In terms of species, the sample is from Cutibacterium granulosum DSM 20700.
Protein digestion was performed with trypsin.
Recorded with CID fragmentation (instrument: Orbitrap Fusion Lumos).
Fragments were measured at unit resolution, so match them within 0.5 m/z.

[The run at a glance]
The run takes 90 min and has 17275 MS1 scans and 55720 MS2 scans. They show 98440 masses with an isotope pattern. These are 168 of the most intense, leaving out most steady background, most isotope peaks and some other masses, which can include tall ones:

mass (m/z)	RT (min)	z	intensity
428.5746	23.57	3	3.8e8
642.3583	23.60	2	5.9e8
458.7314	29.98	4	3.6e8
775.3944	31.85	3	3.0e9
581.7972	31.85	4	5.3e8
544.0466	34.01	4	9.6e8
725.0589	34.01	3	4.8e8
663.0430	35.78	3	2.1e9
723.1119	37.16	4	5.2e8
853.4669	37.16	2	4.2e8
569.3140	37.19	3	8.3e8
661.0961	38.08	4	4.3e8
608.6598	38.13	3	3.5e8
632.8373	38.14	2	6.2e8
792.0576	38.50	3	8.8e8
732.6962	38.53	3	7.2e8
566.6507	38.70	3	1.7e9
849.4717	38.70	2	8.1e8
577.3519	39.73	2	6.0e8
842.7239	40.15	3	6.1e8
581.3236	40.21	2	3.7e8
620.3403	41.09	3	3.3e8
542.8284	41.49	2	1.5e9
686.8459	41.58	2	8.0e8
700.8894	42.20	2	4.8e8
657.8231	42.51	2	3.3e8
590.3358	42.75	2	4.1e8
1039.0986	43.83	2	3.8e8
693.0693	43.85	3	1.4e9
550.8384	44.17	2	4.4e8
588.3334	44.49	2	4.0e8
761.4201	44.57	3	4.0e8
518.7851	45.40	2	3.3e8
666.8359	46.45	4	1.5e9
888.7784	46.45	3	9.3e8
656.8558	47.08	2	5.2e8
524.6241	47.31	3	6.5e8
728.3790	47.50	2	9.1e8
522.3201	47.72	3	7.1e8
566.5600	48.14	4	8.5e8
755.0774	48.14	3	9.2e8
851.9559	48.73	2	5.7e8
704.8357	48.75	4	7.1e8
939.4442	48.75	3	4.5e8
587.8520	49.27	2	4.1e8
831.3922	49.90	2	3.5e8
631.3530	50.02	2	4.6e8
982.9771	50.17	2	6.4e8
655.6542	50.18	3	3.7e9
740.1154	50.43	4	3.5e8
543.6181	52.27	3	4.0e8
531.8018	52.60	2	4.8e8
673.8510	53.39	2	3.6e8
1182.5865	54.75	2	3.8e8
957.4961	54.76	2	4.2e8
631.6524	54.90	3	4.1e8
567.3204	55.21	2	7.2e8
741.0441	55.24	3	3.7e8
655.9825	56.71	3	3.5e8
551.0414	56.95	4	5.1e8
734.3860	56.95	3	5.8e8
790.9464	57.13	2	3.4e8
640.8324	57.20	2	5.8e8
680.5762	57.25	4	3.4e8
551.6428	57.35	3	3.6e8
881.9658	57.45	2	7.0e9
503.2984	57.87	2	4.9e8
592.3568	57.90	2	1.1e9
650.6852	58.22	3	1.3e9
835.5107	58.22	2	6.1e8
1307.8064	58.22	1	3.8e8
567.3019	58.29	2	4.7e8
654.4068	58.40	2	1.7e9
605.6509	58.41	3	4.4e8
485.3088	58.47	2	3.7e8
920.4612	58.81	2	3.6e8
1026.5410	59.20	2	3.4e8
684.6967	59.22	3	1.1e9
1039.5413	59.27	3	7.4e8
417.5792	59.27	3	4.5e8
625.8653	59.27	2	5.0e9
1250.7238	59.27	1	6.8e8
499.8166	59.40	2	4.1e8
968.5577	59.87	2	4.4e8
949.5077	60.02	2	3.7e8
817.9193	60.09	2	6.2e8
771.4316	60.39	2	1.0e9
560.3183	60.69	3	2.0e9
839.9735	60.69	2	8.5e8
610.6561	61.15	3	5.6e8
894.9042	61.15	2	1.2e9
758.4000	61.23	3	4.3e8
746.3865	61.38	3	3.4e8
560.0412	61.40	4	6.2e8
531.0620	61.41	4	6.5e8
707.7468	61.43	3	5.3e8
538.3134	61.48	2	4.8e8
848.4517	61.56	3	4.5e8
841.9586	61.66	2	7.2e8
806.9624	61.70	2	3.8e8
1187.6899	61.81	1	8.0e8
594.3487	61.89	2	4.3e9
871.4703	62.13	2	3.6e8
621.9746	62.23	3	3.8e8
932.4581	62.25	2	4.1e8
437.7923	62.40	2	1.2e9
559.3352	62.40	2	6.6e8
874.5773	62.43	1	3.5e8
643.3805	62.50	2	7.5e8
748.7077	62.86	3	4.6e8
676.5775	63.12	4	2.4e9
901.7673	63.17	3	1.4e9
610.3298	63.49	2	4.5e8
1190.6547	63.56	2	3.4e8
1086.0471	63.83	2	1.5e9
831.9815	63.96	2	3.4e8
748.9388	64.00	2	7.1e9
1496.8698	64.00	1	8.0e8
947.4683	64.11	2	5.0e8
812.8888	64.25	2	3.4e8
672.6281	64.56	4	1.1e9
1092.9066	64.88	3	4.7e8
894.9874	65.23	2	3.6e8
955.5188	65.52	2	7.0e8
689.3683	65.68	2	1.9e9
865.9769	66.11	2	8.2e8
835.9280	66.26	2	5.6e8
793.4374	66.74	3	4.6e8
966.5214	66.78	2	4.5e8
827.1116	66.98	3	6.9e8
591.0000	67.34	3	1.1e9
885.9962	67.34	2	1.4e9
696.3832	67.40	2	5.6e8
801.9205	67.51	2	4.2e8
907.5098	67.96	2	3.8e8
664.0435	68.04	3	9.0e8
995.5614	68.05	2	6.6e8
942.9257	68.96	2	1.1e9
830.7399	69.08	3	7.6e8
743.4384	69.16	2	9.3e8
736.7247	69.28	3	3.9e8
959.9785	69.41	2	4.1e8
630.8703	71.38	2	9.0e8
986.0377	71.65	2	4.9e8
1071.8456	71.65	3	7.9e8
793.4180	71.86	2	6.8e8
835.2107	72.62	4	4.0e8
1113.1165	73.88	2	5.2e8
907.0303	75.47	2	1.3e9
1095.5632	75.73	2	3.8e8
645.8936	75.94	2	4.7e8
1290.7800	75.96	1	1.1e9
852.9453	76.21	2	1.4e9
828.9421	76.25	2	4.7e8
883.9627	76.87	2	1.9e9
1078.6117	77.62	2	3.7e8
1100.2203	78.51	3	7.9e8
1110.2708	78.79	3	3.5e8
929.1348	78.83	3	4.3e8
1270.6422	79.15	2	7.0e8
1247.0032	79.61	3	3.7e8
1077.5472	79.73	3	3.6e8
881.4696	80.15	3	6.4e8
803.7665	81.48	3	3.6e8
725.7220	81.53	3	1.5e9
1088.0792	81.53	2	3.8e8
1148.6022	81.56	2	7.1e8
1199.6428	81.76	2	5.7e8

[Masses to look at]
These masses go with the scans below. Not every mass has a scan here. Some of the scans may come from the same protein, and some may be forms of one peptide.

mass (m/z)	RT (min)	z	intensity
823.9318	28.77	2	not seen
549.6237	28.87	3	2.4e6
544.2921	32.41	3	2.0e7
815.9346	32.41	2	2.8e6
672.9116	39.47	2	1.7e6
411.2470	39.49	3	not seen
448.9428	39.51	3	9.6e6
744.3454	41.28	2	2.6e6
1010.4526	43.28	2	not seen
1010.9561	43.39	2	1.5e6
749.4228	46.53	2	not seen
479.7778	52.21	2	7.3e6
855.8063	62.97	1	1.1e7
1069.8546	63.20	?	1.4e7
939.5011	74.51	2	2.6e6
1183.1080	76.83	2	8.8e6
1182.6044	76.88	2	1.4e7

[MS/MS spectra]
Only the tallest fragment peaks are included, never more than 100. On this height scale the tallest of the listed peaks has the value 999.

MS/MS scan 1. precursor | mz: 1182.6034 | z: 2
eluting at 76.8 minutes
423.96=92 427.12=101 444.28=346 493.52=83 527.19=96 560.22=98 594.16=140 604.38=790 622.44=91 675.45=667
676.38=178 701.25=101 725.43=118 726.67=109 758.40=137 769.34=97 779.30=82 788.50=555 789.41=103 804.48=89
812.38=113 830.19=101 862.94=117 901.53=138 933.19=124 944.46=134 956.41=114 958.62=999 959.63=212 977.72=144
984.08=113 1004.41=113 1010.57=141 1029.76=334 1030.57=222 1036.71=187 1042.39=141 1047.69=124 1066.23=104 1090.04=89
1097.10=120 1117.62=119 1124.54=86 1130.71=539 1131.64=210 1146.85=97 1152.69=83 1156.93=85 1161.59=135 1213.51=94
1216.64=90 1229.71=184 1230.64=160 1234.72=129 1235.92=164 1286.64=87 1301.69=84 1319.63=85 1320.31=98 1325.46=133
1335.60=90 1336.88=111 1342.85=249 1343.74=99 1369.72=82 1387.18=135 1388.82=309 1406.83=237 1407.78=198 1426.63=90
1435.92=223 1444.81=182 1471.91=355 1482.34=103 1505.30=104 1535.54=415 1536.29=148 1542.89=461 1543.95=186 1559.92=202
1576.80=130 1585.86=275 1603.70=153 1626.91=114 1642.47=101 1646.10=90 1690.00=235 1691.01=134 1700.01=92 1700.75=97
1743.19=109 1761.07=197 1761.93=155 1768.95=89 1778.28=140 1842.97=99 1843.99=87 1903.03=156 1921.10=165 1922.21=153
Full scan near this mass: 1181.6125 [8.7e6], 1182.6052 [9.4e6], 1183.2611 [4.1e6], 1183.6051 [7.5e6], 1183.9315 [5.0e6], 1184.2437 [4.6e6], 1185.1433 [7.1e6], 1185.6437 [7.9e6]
Assigned peaks:
444.28: y4
604.38: y5
675.45: y6
676.38: y6 13C
788.50: y7
789.41: y7 13C
804.48: b8-H2O
901.53: y8
958.62: y9
959.63: y9 13C
1029.76: y10
1030.57: y10 13C
1117.62: b11-H2O
1130.71: y11
1131.64: y11 13C
1216.64: b12-H2O
1229.71: y12
1230.64: y12 13C
1234.72: b12
1342.85: y13
1343.74: y13 13C
1388.82: b14-H2O
1406.83: b14
1407.78: b14 13C
1471.91: y14
1542.89: y15
1543.95: y15 13C
1690.00: b17
1691.01: b17 13C
1761.07: b18
1761.93: b18 13C
1842.97: y19
1843.99: y19 13C
1903.03: b19-H2O
1921.10: b19
1922.21: b19 13C
Proposed peptide: AWTYGSGVAELVTAGLLAC[Carbamidomethyl]PATR
Probability: 99%
Source protein: Membrane protein (L860_09220, A0A9X5R0L0)

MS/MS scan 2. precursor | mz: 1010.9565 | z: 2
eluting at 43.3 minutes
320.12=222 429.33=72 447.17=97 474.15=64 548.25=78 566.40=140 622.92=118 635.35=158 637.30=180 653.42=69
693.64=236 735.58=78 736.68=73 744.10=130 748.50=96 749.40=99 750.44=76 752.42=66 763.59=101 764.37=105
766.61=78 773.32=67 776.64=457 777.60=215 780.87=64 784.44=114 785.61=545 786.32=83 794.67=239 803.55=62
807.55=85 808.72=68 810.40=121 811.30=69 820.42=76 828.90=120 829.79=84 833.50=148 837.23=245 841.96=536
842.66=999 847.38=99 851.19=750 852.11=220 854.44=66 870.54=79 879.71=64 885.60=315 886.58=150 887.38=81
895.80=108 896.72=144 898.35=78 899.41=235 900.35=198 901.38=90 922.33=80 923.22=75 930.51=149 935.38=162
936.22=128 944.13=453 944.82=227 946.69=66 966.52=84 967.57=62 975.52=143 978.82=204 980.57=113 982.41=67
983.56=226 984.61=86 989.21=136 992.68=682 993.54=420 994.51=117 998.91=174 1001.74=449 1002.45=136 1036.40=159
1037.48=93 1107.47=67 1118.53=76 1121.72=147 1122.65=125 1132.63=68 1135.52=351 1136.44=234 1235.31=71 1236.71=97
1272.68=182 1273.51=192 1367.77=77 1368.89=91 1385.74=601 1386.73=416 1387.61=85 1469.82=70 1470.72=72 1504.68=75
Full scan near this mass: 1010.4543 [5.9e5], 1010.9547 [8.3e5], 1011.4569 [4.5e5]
Assigned peaks:
320.12: y2
635.35: y5 or b7-H2O
653.42: b7
744.10: b14++ or y12-H2O++
748.50: y6
784.44: b8
851.19: b16++
885.60: y7
886.58: y7 13C
899.41: b9
944.13: b17++
966.52: y8-H2O
967.57: y8-H2O 13C
1001.74: prec-H2O++
1036.40: b10
1037.48: b10 13C
1107.47: a11
1118.53: b11-NH3
1121.72: y9
1122.65: y9 13C
1135.52: b11
1136.44: b11 13C
1236.71: y10
1272.68: b12
1385.74: b13
1386.73: b13 13C
1469.82: b14-NH3
1470.72: b14-NH3 13C
1504.68: y12
Proposed peptide: GGDTANHMDHVHITTIWD at M+1
Probability: 70%
Other candidates: GGDTAN[Deamidated]HMDHVHITTIWD [25%]
Source protein: SH3b domain-containing protein (L860_00780, A0A9X5R1I5)

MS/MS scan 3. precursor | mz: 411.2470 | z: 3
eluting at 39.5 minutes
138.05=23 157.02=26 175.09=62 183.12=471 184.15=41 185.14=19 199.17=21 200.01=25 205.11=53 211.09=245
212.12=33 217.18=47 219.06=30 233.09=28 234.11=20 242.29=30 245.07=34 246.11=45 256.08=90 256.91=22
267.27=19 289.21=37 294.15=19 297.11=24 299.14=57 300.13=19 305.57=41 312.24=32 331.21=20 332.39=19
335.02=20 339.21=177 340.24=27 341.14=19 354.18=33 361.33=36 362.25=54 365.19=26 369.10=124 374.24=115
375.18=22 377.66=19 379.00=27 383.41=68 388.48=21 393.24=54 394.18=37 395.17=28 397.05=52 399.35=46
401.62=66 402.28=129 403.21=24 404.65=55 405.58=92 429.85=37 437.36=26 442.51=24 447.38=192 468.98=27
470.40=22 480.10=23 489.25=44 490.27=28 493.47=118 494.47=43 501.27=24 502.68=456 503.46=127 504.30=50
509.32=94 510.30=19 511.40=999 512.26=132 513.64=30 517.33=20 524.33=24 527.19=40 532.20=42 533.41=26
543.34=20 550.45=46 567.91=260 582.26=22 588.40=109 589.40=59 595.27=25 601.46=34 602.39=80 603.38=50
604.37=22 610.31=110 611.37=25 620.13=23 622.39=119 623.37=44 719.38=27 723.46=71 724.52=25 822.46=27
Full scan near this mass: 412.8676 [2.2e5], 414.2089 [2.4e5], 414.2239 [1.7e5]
Assigned peaks:
175.09: y1
183.12: a2
211.09: b2
256.08: y4++
339.21: b3
374.24: y3
375.18: y3 13C
405.58: prec-H2O+++
447.38: y8++
509.32: b5
510.30: b5 13C
511.40: y9++ or y4
567.91: y10++
610.31: y5
611.37: y5 13C
622.39: b6
623.37: b6 13C
723.46: y6
724.52: y6 13C
822.46: y7
Proposed peptide: PLQAVLVHQAR
Probability: 99%
Source protein: Membrane protein (L860_09220, A0A9X5R0L0)

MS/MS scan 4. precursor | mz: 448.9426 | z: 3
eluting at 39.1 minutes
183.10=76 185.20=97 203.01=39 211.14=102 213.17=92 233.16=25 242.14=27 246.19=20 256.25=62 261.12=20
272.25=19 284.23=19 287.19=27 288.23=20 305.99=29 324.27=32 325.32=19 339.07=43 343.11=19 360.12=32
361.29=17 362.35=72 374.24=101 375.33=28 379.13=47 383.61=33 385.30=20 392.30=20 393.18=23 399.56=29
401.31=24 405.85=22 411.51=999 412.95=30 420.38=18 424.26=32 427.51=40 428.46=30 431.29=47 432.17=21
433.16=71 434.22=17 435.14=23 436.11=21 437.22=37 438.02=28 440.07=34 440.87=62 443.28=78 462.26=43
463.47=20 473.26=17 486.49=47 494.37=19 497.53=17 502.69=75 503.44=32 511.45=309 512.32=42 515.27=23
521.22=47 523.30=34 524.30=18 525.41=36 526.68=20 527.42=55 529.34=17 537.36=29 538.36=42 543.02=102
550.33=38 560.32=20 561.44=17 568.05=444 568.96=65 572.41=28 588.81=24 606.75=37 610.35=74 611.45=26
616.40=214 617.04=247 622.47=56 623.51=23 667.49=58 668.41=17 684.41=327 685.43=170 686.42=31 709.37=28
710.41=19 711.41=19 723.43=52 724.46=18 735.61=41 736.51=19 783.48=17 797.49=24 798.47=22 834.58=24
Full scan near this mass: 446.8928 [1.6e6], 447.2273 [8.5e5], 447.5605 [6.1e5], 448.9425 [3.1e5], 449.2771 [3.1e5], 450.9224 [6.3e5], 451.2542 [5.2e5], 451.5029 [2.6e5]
Relative to scan 3, this peptide measures about 113.09 Da heavier. Recurring here: that scan's y3, y5, y6 and y10++. Shifted by that mass: scan 3's b2 to 324.27 (b3 here), b5 to 622.47 (b6 here).
Assigned peaks:
211.14: b2
246.19: y2
324.27: b3
374.24: y3
375.33: y3 13C
411.51: y11+++ or y7++
511.45: y9++
523.30: b5
568.05: y10++
610.35: y5
611.45: y5 13C
616.40: y11++
622.47: b6
623.51: b6 13C
723.43: y6
724.46: y6 13C
834.58: b8
Proposed peptide: LPLQAVLVHQAR
Probability: 99%
Source protein: Membrane protein (L860_09220, A0A9X5R0L0)

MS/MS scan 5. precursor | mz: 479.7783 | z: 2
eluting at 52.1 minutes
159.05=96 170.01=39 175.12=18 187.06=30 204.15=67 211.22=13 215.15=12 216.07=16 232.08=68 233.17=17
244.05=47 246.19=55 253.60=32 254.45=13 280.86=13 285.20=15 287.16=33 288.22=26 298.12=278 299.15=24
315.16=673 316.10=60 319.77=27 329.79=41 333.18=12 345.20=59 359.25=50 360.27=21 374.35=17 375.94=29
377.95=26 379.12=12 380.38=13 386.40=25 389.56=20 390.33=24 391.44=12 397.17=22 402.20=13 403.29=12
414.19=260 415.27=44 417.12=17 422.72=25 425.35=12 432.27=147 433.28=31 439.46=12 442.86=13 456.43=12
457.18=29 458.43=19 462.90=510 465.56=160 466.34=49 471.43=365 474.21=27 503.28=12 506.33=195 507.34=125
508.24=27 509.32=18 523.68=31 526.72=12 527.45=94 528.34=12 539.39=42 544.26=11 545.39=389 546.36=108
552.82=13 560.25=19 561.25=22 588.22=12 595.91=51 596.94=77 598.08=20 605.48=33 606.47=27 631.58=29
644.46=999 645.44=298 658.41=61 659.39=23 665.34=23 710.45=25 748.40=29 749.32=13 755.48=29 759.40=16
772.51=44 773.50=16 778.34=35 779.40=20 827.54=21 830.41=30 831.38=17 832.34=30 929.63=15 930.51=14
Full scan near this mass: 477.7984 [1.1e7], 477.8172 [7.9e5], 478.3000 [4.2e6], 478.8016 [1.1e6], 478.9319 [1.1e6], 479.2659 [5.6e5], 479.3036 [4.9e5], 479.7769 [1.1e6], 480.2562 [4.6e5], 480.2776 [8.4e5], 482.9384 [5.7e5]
Assigned peaks:
232.08: y2
287.16: a2
298.12: b2-NH3
315.16: b2
345.20: y3
397.17: b3-NH3
414.19: b3
432.27: y4
433.28: y4 13C
527.45: b4
545.39: y5
546.36: y5 13C
644.46: y6
645.44: y6 13C
710.45: b6-NH3
755.48: y7-NH3
772.51: y7
773.50: y7 13C
Proposed peptide: WQVLSLGR
Probability: 99%
Source protein: Membrane protein (L860_09220, A0A9X5R0L0)

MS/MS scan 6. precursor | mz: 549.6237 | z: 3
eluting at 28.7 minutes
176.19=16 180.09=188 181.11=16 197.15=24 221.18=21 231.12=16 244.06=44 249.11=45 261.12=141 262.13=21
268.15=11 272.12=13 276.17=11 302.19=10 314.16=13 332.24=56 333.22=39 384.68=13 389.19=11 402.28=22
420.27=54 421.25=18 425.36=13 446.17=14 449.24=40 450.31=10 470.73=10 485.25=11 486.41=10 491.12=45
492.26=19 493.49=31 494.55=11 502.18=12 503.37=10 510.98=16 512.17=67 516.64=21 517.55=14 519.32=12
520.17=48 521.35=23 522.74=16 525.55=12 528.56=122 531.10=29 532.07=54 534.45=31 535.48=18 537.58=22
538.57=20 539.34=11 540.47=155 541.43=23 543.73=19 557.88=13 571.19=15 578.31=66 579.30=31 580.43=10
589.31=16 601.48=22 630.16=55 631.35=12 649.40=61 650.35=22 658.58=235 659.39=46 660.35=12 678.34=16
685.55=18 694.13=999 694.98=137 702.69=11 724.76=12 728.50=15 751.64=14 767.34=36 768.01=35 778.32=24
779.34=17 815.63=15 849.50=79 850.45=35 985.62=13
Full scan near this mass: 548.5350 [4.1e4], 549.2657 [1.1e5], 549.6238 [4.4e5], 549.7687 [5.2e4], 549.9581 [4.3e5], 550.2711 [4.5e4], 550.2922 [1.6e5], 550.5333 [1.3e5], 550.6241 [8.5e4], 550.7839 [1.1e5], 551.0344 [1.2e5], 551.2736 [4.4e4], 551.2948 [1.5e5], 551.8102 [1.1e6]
Assigned peaks:
261.12: b2
332.24: b3
402.28: y4
493.49: y10++
540.47: y5-H2O
541.43: y5-H2O 13C
601.48: y12++
658.58: y14++
694.13: y15++
767.34: y16++
Proposed peptide: LM[Oxidation]AGGSEGLSGLRPSAK
Probability: 99%
Source protein: SH3b domain-containing protein (L860_00780, A0A9X5R1I5)

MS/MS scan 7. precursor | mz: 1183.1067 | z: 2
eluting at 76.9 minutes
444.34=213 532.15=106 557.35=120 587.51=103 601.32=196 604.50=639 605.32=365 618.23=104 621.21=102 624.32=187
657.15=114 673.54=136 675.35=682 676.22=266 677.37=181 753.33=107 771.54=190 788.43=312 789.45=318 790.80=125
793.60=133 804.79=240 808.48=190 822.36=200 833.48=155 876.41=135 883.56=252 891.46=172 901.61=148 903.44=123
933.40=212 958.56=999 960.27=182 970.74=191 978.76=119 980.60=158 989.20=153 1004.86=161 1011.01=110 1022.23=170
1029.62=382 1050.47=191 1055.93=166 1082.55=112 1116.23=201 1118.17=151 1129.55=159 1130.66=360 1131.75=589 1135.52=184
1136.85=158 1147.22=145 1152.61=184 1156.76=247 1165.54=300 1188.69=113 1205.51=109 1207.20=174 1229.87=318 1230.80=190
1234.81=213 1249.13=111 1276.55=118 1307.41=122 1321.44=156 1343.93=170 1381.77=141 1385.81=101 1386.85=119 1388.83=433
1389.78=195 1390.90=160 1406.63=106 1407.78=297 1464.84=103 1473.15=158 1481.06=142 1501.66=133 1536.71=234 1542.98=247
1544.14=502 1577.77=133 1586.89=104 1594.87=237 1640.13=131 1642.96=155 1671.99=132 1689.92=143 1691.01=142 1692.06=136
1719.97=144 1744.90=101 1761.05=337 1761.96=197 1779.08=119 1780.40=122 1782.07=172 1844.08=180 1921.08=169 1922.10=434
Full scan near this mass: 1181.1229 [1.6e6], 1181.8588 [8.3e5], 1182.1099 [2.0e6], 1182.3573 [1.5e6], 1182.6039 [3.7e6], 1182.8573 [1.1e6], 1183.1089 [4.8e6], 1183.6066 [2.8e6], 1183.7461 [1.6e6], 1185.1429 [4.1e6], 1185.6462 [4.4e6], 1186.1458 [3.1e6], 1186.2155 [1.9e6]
Assigned peaks:
444.34: y4
604.50: y5
675.35: y6
676.22: y6 13C
788.43: y7
822.36: b8
883.56: y8-H2O
901.61: y8
958.56: y9
1029.62: y10
1130.66: y11
1135.52: b11
1147.22: y22++
1229.87: y12
1230.80: y12 13C
1234.81: b12
1388.83: b14-H2O
1389.78: b14-H2O 13C
1406.63: b14
1542.98: y15
1671.99: b17-H2O
1689.92: b17
1691.01: b17 13C
1761.05: b18
1761.96: b18 13C
1921.08: b19
Proposed peptide: AWTYGSGVAELVTAGLLAC[Carbamidomethyl]PATR at M+1
Probability: 99%
Source protein: Membrane protein (L860_09220, A0A9X5R0L0)

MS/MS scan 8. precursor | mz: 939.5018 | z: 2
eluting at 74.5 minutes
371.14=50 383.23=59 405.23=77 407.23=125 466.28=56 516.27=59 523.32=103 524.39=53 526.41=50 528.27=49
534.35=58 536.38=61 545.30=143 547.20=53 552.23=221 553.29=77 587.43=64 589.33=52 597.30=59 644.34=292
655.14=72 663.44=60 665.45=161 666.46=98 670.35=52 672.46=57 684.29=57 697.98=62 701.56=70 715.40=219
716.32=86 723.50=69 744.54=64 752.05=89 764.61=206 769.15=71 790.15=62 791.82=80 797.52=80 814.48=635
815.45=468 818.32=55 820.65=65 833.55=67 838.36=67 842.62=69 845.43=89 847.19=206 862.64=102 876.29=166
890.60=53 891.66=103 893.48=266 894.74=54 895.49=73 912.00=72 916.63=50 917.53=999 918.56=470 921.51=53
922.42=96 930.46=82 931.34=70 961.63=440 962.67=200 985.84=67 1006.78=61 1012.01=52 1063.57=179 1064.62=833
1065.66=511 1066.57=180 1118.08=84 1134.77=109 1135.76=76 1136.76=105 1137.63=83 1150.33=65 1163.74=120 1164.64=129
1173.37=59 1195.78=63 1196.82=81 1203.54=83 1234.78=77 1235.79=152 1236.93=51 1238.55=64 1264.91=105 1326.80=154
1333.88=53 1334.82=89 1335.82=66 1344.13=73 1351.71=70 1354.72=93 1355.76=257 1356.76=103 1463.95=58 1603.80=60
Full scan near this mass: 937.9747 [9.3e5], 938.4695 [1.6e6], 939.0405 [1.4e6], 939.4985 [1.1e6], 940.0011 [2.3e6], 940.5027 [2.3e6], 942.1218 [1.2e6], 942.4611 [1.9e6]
Assigned peaks:
407.23: y3
536.38: y4
545.30: b6
644.34: b7
715.40: b8
716.32: b8 13C
814.48: b9
917.53: y8
918.56: y8 13C
930.46: prec-H2O++
961.63: b10
962.67: b10 13C
1064.62: y9
1065.66: y9 13C
1163.74: y10
1234.78: y11
Proposed peptide: AAAALFVAVFPGNLEMTR
Probability: 99%
Source protein: Membrane protein (L860_09220, A0A9X5R0L0)

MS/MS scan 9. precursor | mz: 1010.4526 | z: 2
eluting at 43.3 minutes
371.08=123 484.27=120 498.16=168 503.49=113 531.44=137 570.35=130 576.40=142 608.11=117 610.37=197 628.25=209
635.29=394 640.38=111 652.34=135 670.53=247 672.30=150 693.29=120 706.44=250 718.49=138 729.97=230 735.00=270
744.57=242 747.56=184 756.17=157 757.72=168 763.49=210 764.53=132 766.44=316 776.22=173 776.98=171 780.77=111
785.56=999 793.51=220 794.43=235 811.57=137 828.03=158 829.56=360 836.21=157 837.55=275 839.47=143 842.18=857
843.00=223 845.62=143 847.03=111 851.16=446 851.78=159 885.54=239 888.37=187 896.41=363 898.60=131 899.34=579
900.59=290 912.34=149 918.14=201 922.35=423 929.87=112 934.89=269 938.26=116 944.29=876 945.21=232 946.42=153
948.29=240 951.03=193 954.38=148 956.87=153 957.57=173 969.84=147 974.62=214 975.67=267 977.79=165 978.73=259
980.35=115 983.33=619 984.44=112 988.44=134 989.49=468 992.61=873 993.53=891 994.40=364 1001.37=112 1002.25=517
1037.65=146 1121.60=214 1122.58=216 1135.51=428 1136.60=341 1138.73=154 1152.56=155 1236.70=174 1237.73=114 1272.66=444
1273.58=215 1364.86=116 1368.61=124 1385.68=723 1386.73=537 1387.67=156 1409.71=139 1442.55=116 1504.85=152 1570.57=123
Assigned peaks:
498.16: b6-H2O
635.29: y5 or b7-H2O
845.62: y14++
851.16: b16++
885.54: y7
896.41: y15++
899.34: b9
1001.37: prec-H2O++
1121.60: y9
1135.51: b11
1136.60: b11 13C
1236.70: y10
1237.73: y10 13C
1272.66: b12
1273.58: b12 13C
1368.61: b13-NH3
1385.68: b13
1386.73: b13 13C
1504.85: y12
Proposed peptide: GGDTANHMDHVHITTIWD
Probability: 99%
Source protein: SH3b domain-containing protein (L860_00780, A0A9X5R1I5)

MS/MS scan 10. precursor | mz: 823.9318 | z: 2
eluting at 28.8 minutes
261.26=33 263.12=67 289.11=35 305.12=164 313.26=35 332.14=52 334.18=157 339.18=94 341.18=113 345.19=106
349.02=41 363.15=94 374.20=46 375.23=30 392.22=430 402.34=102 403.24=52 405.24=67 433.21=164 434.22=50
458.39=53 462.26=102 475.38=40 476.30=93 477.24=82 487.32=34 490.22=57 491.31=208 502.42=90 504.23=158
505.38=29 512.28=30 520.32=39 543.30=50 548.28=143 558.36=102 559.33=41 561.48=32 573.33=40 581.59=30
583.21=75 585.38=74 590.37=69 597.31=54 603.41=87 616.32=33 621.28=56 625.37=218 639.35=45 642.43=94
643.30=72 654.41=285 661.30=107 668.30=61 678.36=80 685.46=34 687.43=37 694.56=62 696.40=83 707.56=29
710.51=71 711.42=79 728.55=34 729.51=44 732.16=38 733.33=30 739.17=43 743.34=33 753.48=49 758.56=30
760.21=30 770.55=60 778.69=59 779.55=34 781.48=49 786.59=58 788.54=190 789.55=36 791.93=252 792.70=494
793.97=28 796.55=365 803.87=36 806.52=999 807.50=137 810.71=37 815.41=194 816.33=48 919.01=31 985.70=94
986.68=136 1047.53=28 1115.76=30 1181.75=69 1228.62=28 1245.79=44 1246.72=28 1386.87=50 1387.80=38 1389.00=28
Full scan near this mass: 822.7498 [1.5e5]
Same neutral mass as scan 6, in a different charge state and at about the same time. The peaks in common include scan 6's b2, b3 and y4.
Assigned peaks:
261.26: b2
305.12: y3
332.14: b3
402.34: y4
558.36: y5
559.33: y5 13C
654.41: y6-NH3
710.51: y7-H2O
711.42: y7-NH3
728.55: y7
985.70: y10
1228.62: b13-NH3
1245.79: b13
1246.72: b13 13C
1386.87: y15
1387.80: y15 13C
Proposed peptide: LM[Oxidation]AGGSEGLSGLRPSAK
Probability: 90%
Source protein: SH3b domain-containing protein (L860_00780, A0A9X5R1I5)

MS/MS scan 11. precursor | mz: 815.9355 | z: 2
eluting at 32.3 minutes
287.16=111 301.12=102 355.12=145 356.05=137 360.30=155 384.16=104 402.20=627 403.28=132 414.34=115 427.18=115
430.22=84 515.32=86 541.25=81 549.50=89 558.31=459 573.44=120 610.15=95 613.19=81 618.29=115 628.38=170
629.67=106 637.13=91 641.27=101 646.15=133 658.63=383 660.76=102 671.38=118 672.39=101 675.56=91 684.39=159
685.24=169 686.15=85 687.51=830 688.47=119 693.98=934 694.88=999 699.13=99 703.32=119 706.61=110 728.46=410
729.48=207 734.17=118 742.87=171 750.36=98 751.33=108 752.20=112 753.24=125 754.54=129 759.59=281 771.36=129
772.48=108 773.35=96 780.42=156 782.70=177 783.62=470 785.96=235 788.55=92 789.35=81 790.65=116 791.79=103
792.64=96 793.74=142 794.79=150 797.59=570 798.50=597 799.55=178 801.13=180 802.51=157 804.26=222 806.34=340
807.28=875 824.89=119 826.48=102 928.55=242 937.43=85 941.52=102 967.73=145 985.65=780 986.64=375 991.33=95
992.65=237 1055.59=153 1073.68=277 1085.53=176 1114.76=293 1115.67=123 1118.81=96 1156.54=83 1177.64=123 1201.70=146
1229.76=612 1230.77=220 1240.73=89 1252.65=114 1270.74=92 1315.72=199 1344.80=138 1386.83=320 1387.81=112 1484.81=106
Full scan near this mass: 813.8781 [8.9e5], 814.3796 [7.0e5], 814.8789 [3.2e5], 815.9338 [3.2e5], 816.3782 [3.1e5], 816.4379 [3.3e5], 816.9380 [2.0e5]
Compared with scan 10, this peptide measures about 15.99 Da lighter. Recurring here: that scan's y4, y5, y7, y10 and y15. Shifted by that mass: that scan's b13 to 1229.76.
Assigned peaks:
355.12: b4-H2O
402.20: y4
403.28: y4 13C
430.22: b5
558.31: y5
618.29: a7
628.38: b7-H2O
646.15: b7
658.63: y14++
671.38: y6
693.98: y15++
703.32: b8
728.46: y7
729.48: y7 13C
759.59: y16++
798.50: b9-H2O or y8-NH3
807.28: prec-H2O++
928.55: y9
985.65: y10
986.64: y10 13C
1055.59: b12-H2O
1073.68: b12
1114.76: y11
1115.67: y11 13C
1201.70: y12
1229.76: b13
1230.77: b13 13C
1240.73: y13-H2O
1315.72: y14
1386.83: y15
1387.81: y15 13C
1484.81: b16
Proposed peptide: LMAGGSEGLSGLRPSAK
Probability: 99%
Source protein: SH3b domain-containing protein (L860_00780, A0A9X5R1I5)

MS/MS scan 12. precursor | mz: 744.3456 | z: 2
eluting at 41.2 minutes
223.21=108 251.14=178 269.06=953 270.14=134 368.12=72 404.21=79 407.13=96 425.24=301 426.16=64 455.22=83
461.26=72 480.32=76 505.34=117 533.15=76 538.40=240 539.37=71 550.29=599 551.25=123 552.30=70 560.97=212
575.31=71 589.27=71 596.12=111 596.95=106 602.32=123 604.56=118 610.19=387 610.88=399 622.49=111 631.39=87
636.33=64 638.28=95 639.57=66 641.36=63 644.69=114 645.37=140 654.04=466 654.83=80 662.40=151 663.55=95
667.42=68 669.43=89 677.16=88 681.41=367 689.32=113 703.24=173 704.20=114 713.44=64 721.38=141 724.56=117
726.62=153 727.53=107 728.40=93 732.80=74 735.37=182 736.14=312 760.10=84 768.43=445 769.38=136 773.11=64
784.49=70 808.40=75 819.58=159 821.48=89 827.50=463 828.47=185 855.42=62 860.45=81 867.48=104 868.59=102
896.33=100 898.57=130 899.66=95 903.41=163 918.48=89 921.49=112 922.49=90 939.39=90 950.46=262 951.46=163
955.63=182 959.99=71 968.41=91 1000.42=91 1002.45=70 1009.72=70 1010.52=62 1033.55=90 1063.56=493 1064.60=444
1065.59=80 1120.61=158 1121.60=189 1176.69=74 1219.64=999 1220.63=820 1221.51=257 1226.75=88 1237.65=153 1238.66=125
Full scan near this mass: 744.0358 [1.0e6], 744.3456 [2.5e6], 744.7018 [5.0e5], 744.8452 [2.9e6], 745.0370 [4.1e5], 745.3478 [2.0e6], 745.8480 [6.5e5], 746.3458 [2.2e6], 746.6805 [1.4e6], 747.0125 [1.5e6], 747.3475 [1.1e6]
Assigned peaks:
251.14: y2-H2O
269.06: y2
368.12: y3
425.24: y4
426.16: y4 13C
455.22: b3
538.40: y5
539.37: y5 13C
645.37: b5-H2O
654.04: b12++ or y12-H2O++
667.42: y6
735.37: prec-H2O++
821.48: b7
950.46: b8
951.46: b8 13C
1033.55: y10
1063.56: b9
1120.61: b10
1219.64: b11
1220.63: b11 13C
Proposed peptide: YYQAHASELGVSY
Probability: 99%
Source protein: SH3b domain-containing protein (L860_00780, A0A9X5R1I5)

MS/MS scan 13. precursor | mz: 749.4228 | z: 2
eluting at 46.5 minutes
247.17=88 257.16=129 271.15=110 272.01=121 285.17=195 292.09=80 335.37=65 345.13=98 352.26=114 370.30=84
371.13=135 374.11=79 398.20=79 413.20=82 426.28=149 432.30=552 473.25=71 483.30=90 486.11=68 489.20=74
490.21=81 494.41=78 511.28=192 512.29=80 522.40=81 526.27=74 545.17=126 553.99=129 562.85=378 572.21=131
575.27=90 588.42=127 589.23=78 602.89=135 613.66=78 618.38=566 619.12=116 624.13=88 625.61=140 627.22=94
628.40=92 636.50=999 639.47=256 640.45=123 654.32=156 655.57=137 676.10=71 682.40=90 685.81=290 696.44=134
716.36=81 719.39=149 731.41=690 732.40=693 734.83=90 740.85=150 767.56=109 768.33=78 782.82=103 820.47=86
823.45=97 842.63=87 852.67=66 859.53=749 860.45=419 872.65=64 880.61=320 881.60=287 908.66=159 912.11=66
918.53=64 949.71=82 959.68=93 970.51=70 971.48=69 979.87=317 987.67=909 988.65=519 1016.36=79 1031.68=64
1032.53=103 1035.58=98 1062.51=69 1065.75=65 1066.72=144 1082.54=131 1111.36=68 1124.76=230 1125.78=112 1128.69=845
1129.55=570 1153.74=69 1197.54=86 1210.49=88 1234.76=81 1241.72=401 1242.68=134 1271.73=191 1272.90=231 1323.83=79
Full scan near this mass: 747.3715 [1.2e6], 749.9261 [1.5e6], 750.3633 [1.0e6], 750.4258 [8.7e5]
Assigned peaks:
345.13: y3
374.11: b3
432.30: y4
483.30: a4
511.28: b4
512.29: b4 13C
562.85: y9++
618.38: y5
636.50: y10++
639.47: b5
640.45: b5 13C
731.41: y6
767.56: b6
852.67: a7
859.53: y7
860.45: y7 13C
880.61: b7
970.51: y8-NH3
987.67: y8
988.65: y8 13C
1066.72: b8
1124.76: y9
1125.78: y9 13C
1153.74: b9
1234.76: b10-H2O
1271.73: y10
1323.83: b11
Proposed peptide: IIFHQQIWSVAR
Probability: 99%
Source protein: SH3b domain-containing protein (L860_00780, A0A9X5R1I5)

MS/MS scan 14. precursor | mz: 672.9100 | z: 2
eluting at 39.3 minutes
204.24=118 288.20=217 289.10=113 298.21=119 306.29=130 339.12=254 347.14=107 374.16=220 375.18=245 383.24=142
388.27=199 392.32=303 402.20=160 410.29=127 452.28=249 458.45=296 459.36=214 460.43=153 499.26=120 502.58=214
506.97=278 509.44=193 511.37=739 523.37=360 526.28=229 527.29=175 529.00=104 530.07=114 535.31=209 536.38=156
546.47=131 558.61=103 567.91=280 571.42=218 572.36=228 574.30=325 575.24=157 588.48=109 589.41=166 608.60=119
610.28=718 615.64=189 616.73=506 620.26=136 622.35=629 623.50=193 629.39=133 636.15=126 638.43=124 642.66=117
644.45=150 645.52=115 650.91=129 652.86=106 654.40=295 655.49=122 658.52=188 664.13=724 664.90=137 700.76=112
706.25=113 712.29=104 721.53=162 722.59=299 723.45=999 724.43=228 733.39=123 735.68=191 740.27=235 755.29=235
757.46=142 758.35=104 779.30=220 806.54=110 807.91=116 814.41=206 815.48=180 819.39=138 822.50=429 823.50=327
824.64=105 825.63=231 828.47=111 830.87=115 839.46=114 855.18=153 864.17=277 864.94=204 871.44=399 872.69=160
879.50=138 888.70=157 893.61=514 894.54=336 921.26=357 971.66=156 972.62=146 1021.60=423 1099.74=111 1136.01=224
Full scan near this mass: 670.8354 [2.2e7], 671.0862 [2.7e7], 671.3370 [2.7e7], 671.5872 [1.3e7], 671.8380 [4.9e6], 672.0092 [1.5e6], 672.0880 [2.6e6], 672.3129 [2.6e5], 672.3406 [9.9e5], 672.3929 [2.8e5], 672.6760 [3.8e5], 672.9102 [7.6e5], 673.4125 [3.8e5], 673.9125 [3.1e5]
Same neutral mass as scan 4, in a different charge state and at about the same time. The peaks in common include that scan's b5, b6, y3, y5, y6 and y11++.
Assigned peaks:
306.29: b3-H2O
374.16: y3
452.28: b4
511.37: y4
523.37: b5
610.28: y5
616.73: y11++
622.35: b6
623.50: b6 13C
664.13: prec-H2O++
723.45: y6
724.43: y6 13C
822.50: y7
893.61: y8
894.54: y8 13C
971.66: b9
1021.60: y9
1099.74: b10
Proposed peptide: LPLQAVLVHQAR
Probability: 99%
Source protein: Membrane protein (L860_09220, A0A9X5R0L0)

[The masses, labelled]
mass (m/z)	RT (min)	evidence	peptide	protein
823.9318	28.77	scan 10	LM[Oxidation]AGGSEGLSGLRPSAK	SH3b domain-containing protein (A0A9X5R1I5)
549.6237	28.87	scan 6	LM[Oxidation]AGGSEGLSGLRPSAK	SH3b domain-containing protein (A0A9X5R1I5)
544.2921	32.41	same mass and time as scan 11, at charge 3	LMAGGSEGLSGLRPSAK	SH3b domain-containing protein (A0A9X5R1I5)
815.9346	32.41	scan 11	LMAGGSEGLSGLRPSAK	SH3b domain-containing protein (A0A9X5R1I5)
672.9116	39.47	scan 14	LPLQAVLVHQAR	Membrane protein (A0A9X5R0L0)
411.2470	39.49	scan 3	PLQAVLVHQAR	Membrane protein (A0A9X5R0L0)
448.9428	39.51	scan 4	LPLQAVLVHQAR	Membrane protein (A0A9X5R0L0)
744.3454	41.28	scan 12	YYQAHASELGVSY	SH3b domain-containing protein (A0A9X5R1I5)
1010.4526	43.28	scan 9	GGDTANHMDHVHITTIWD	SH3b domain-containing protein (A0A9X5R1I5)
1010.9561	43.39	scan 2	GGDTANHMDHVHITTIWD at M+1 (uncertain)	SH3b domain-containing protein (A0A9X5R1I5)
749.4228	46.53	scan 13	IIFHQQIWSVAR	SH3b domain-containing protein (A0A9X5R1I5)
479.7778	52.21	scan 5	WQVLSLGR	Membrane protein (A0A9X5R0L0)
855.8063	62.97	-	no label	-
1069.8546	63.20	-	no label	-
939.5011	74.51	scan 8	AAAALFVAVFPGNLEMTR	Membrane protein (A0A9X5R0L0)
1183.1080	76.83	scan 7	AWTYGSGVAELVTAGLLAC[Carbamidomethyl]PATR at M+1	Membrane protein (A0A9X5R0L0)
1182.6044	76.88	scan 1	AWTYGSGVAELVTAGLLAC[Carbamidomethyl]PATR	Membrane protein (A0A9X5R0L0)

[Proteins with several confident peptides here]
- Scans 1, 3, 4, 5, 7, 8 and 14: 5 peptides of Membrane protein (L860_09220, A0A9X5R0L0). These scans cover residues 55-77, 83-100 and 109-128 of its 134 residues.
- Scans 2, 6, 9, 10, 11, 12 and 13: 4 peptides of SH3b domain-containing protein (L860_00780, A0A9X5R1I5). These scans cover residues 471-487, 541-565 and 577-594 of its 594 residues.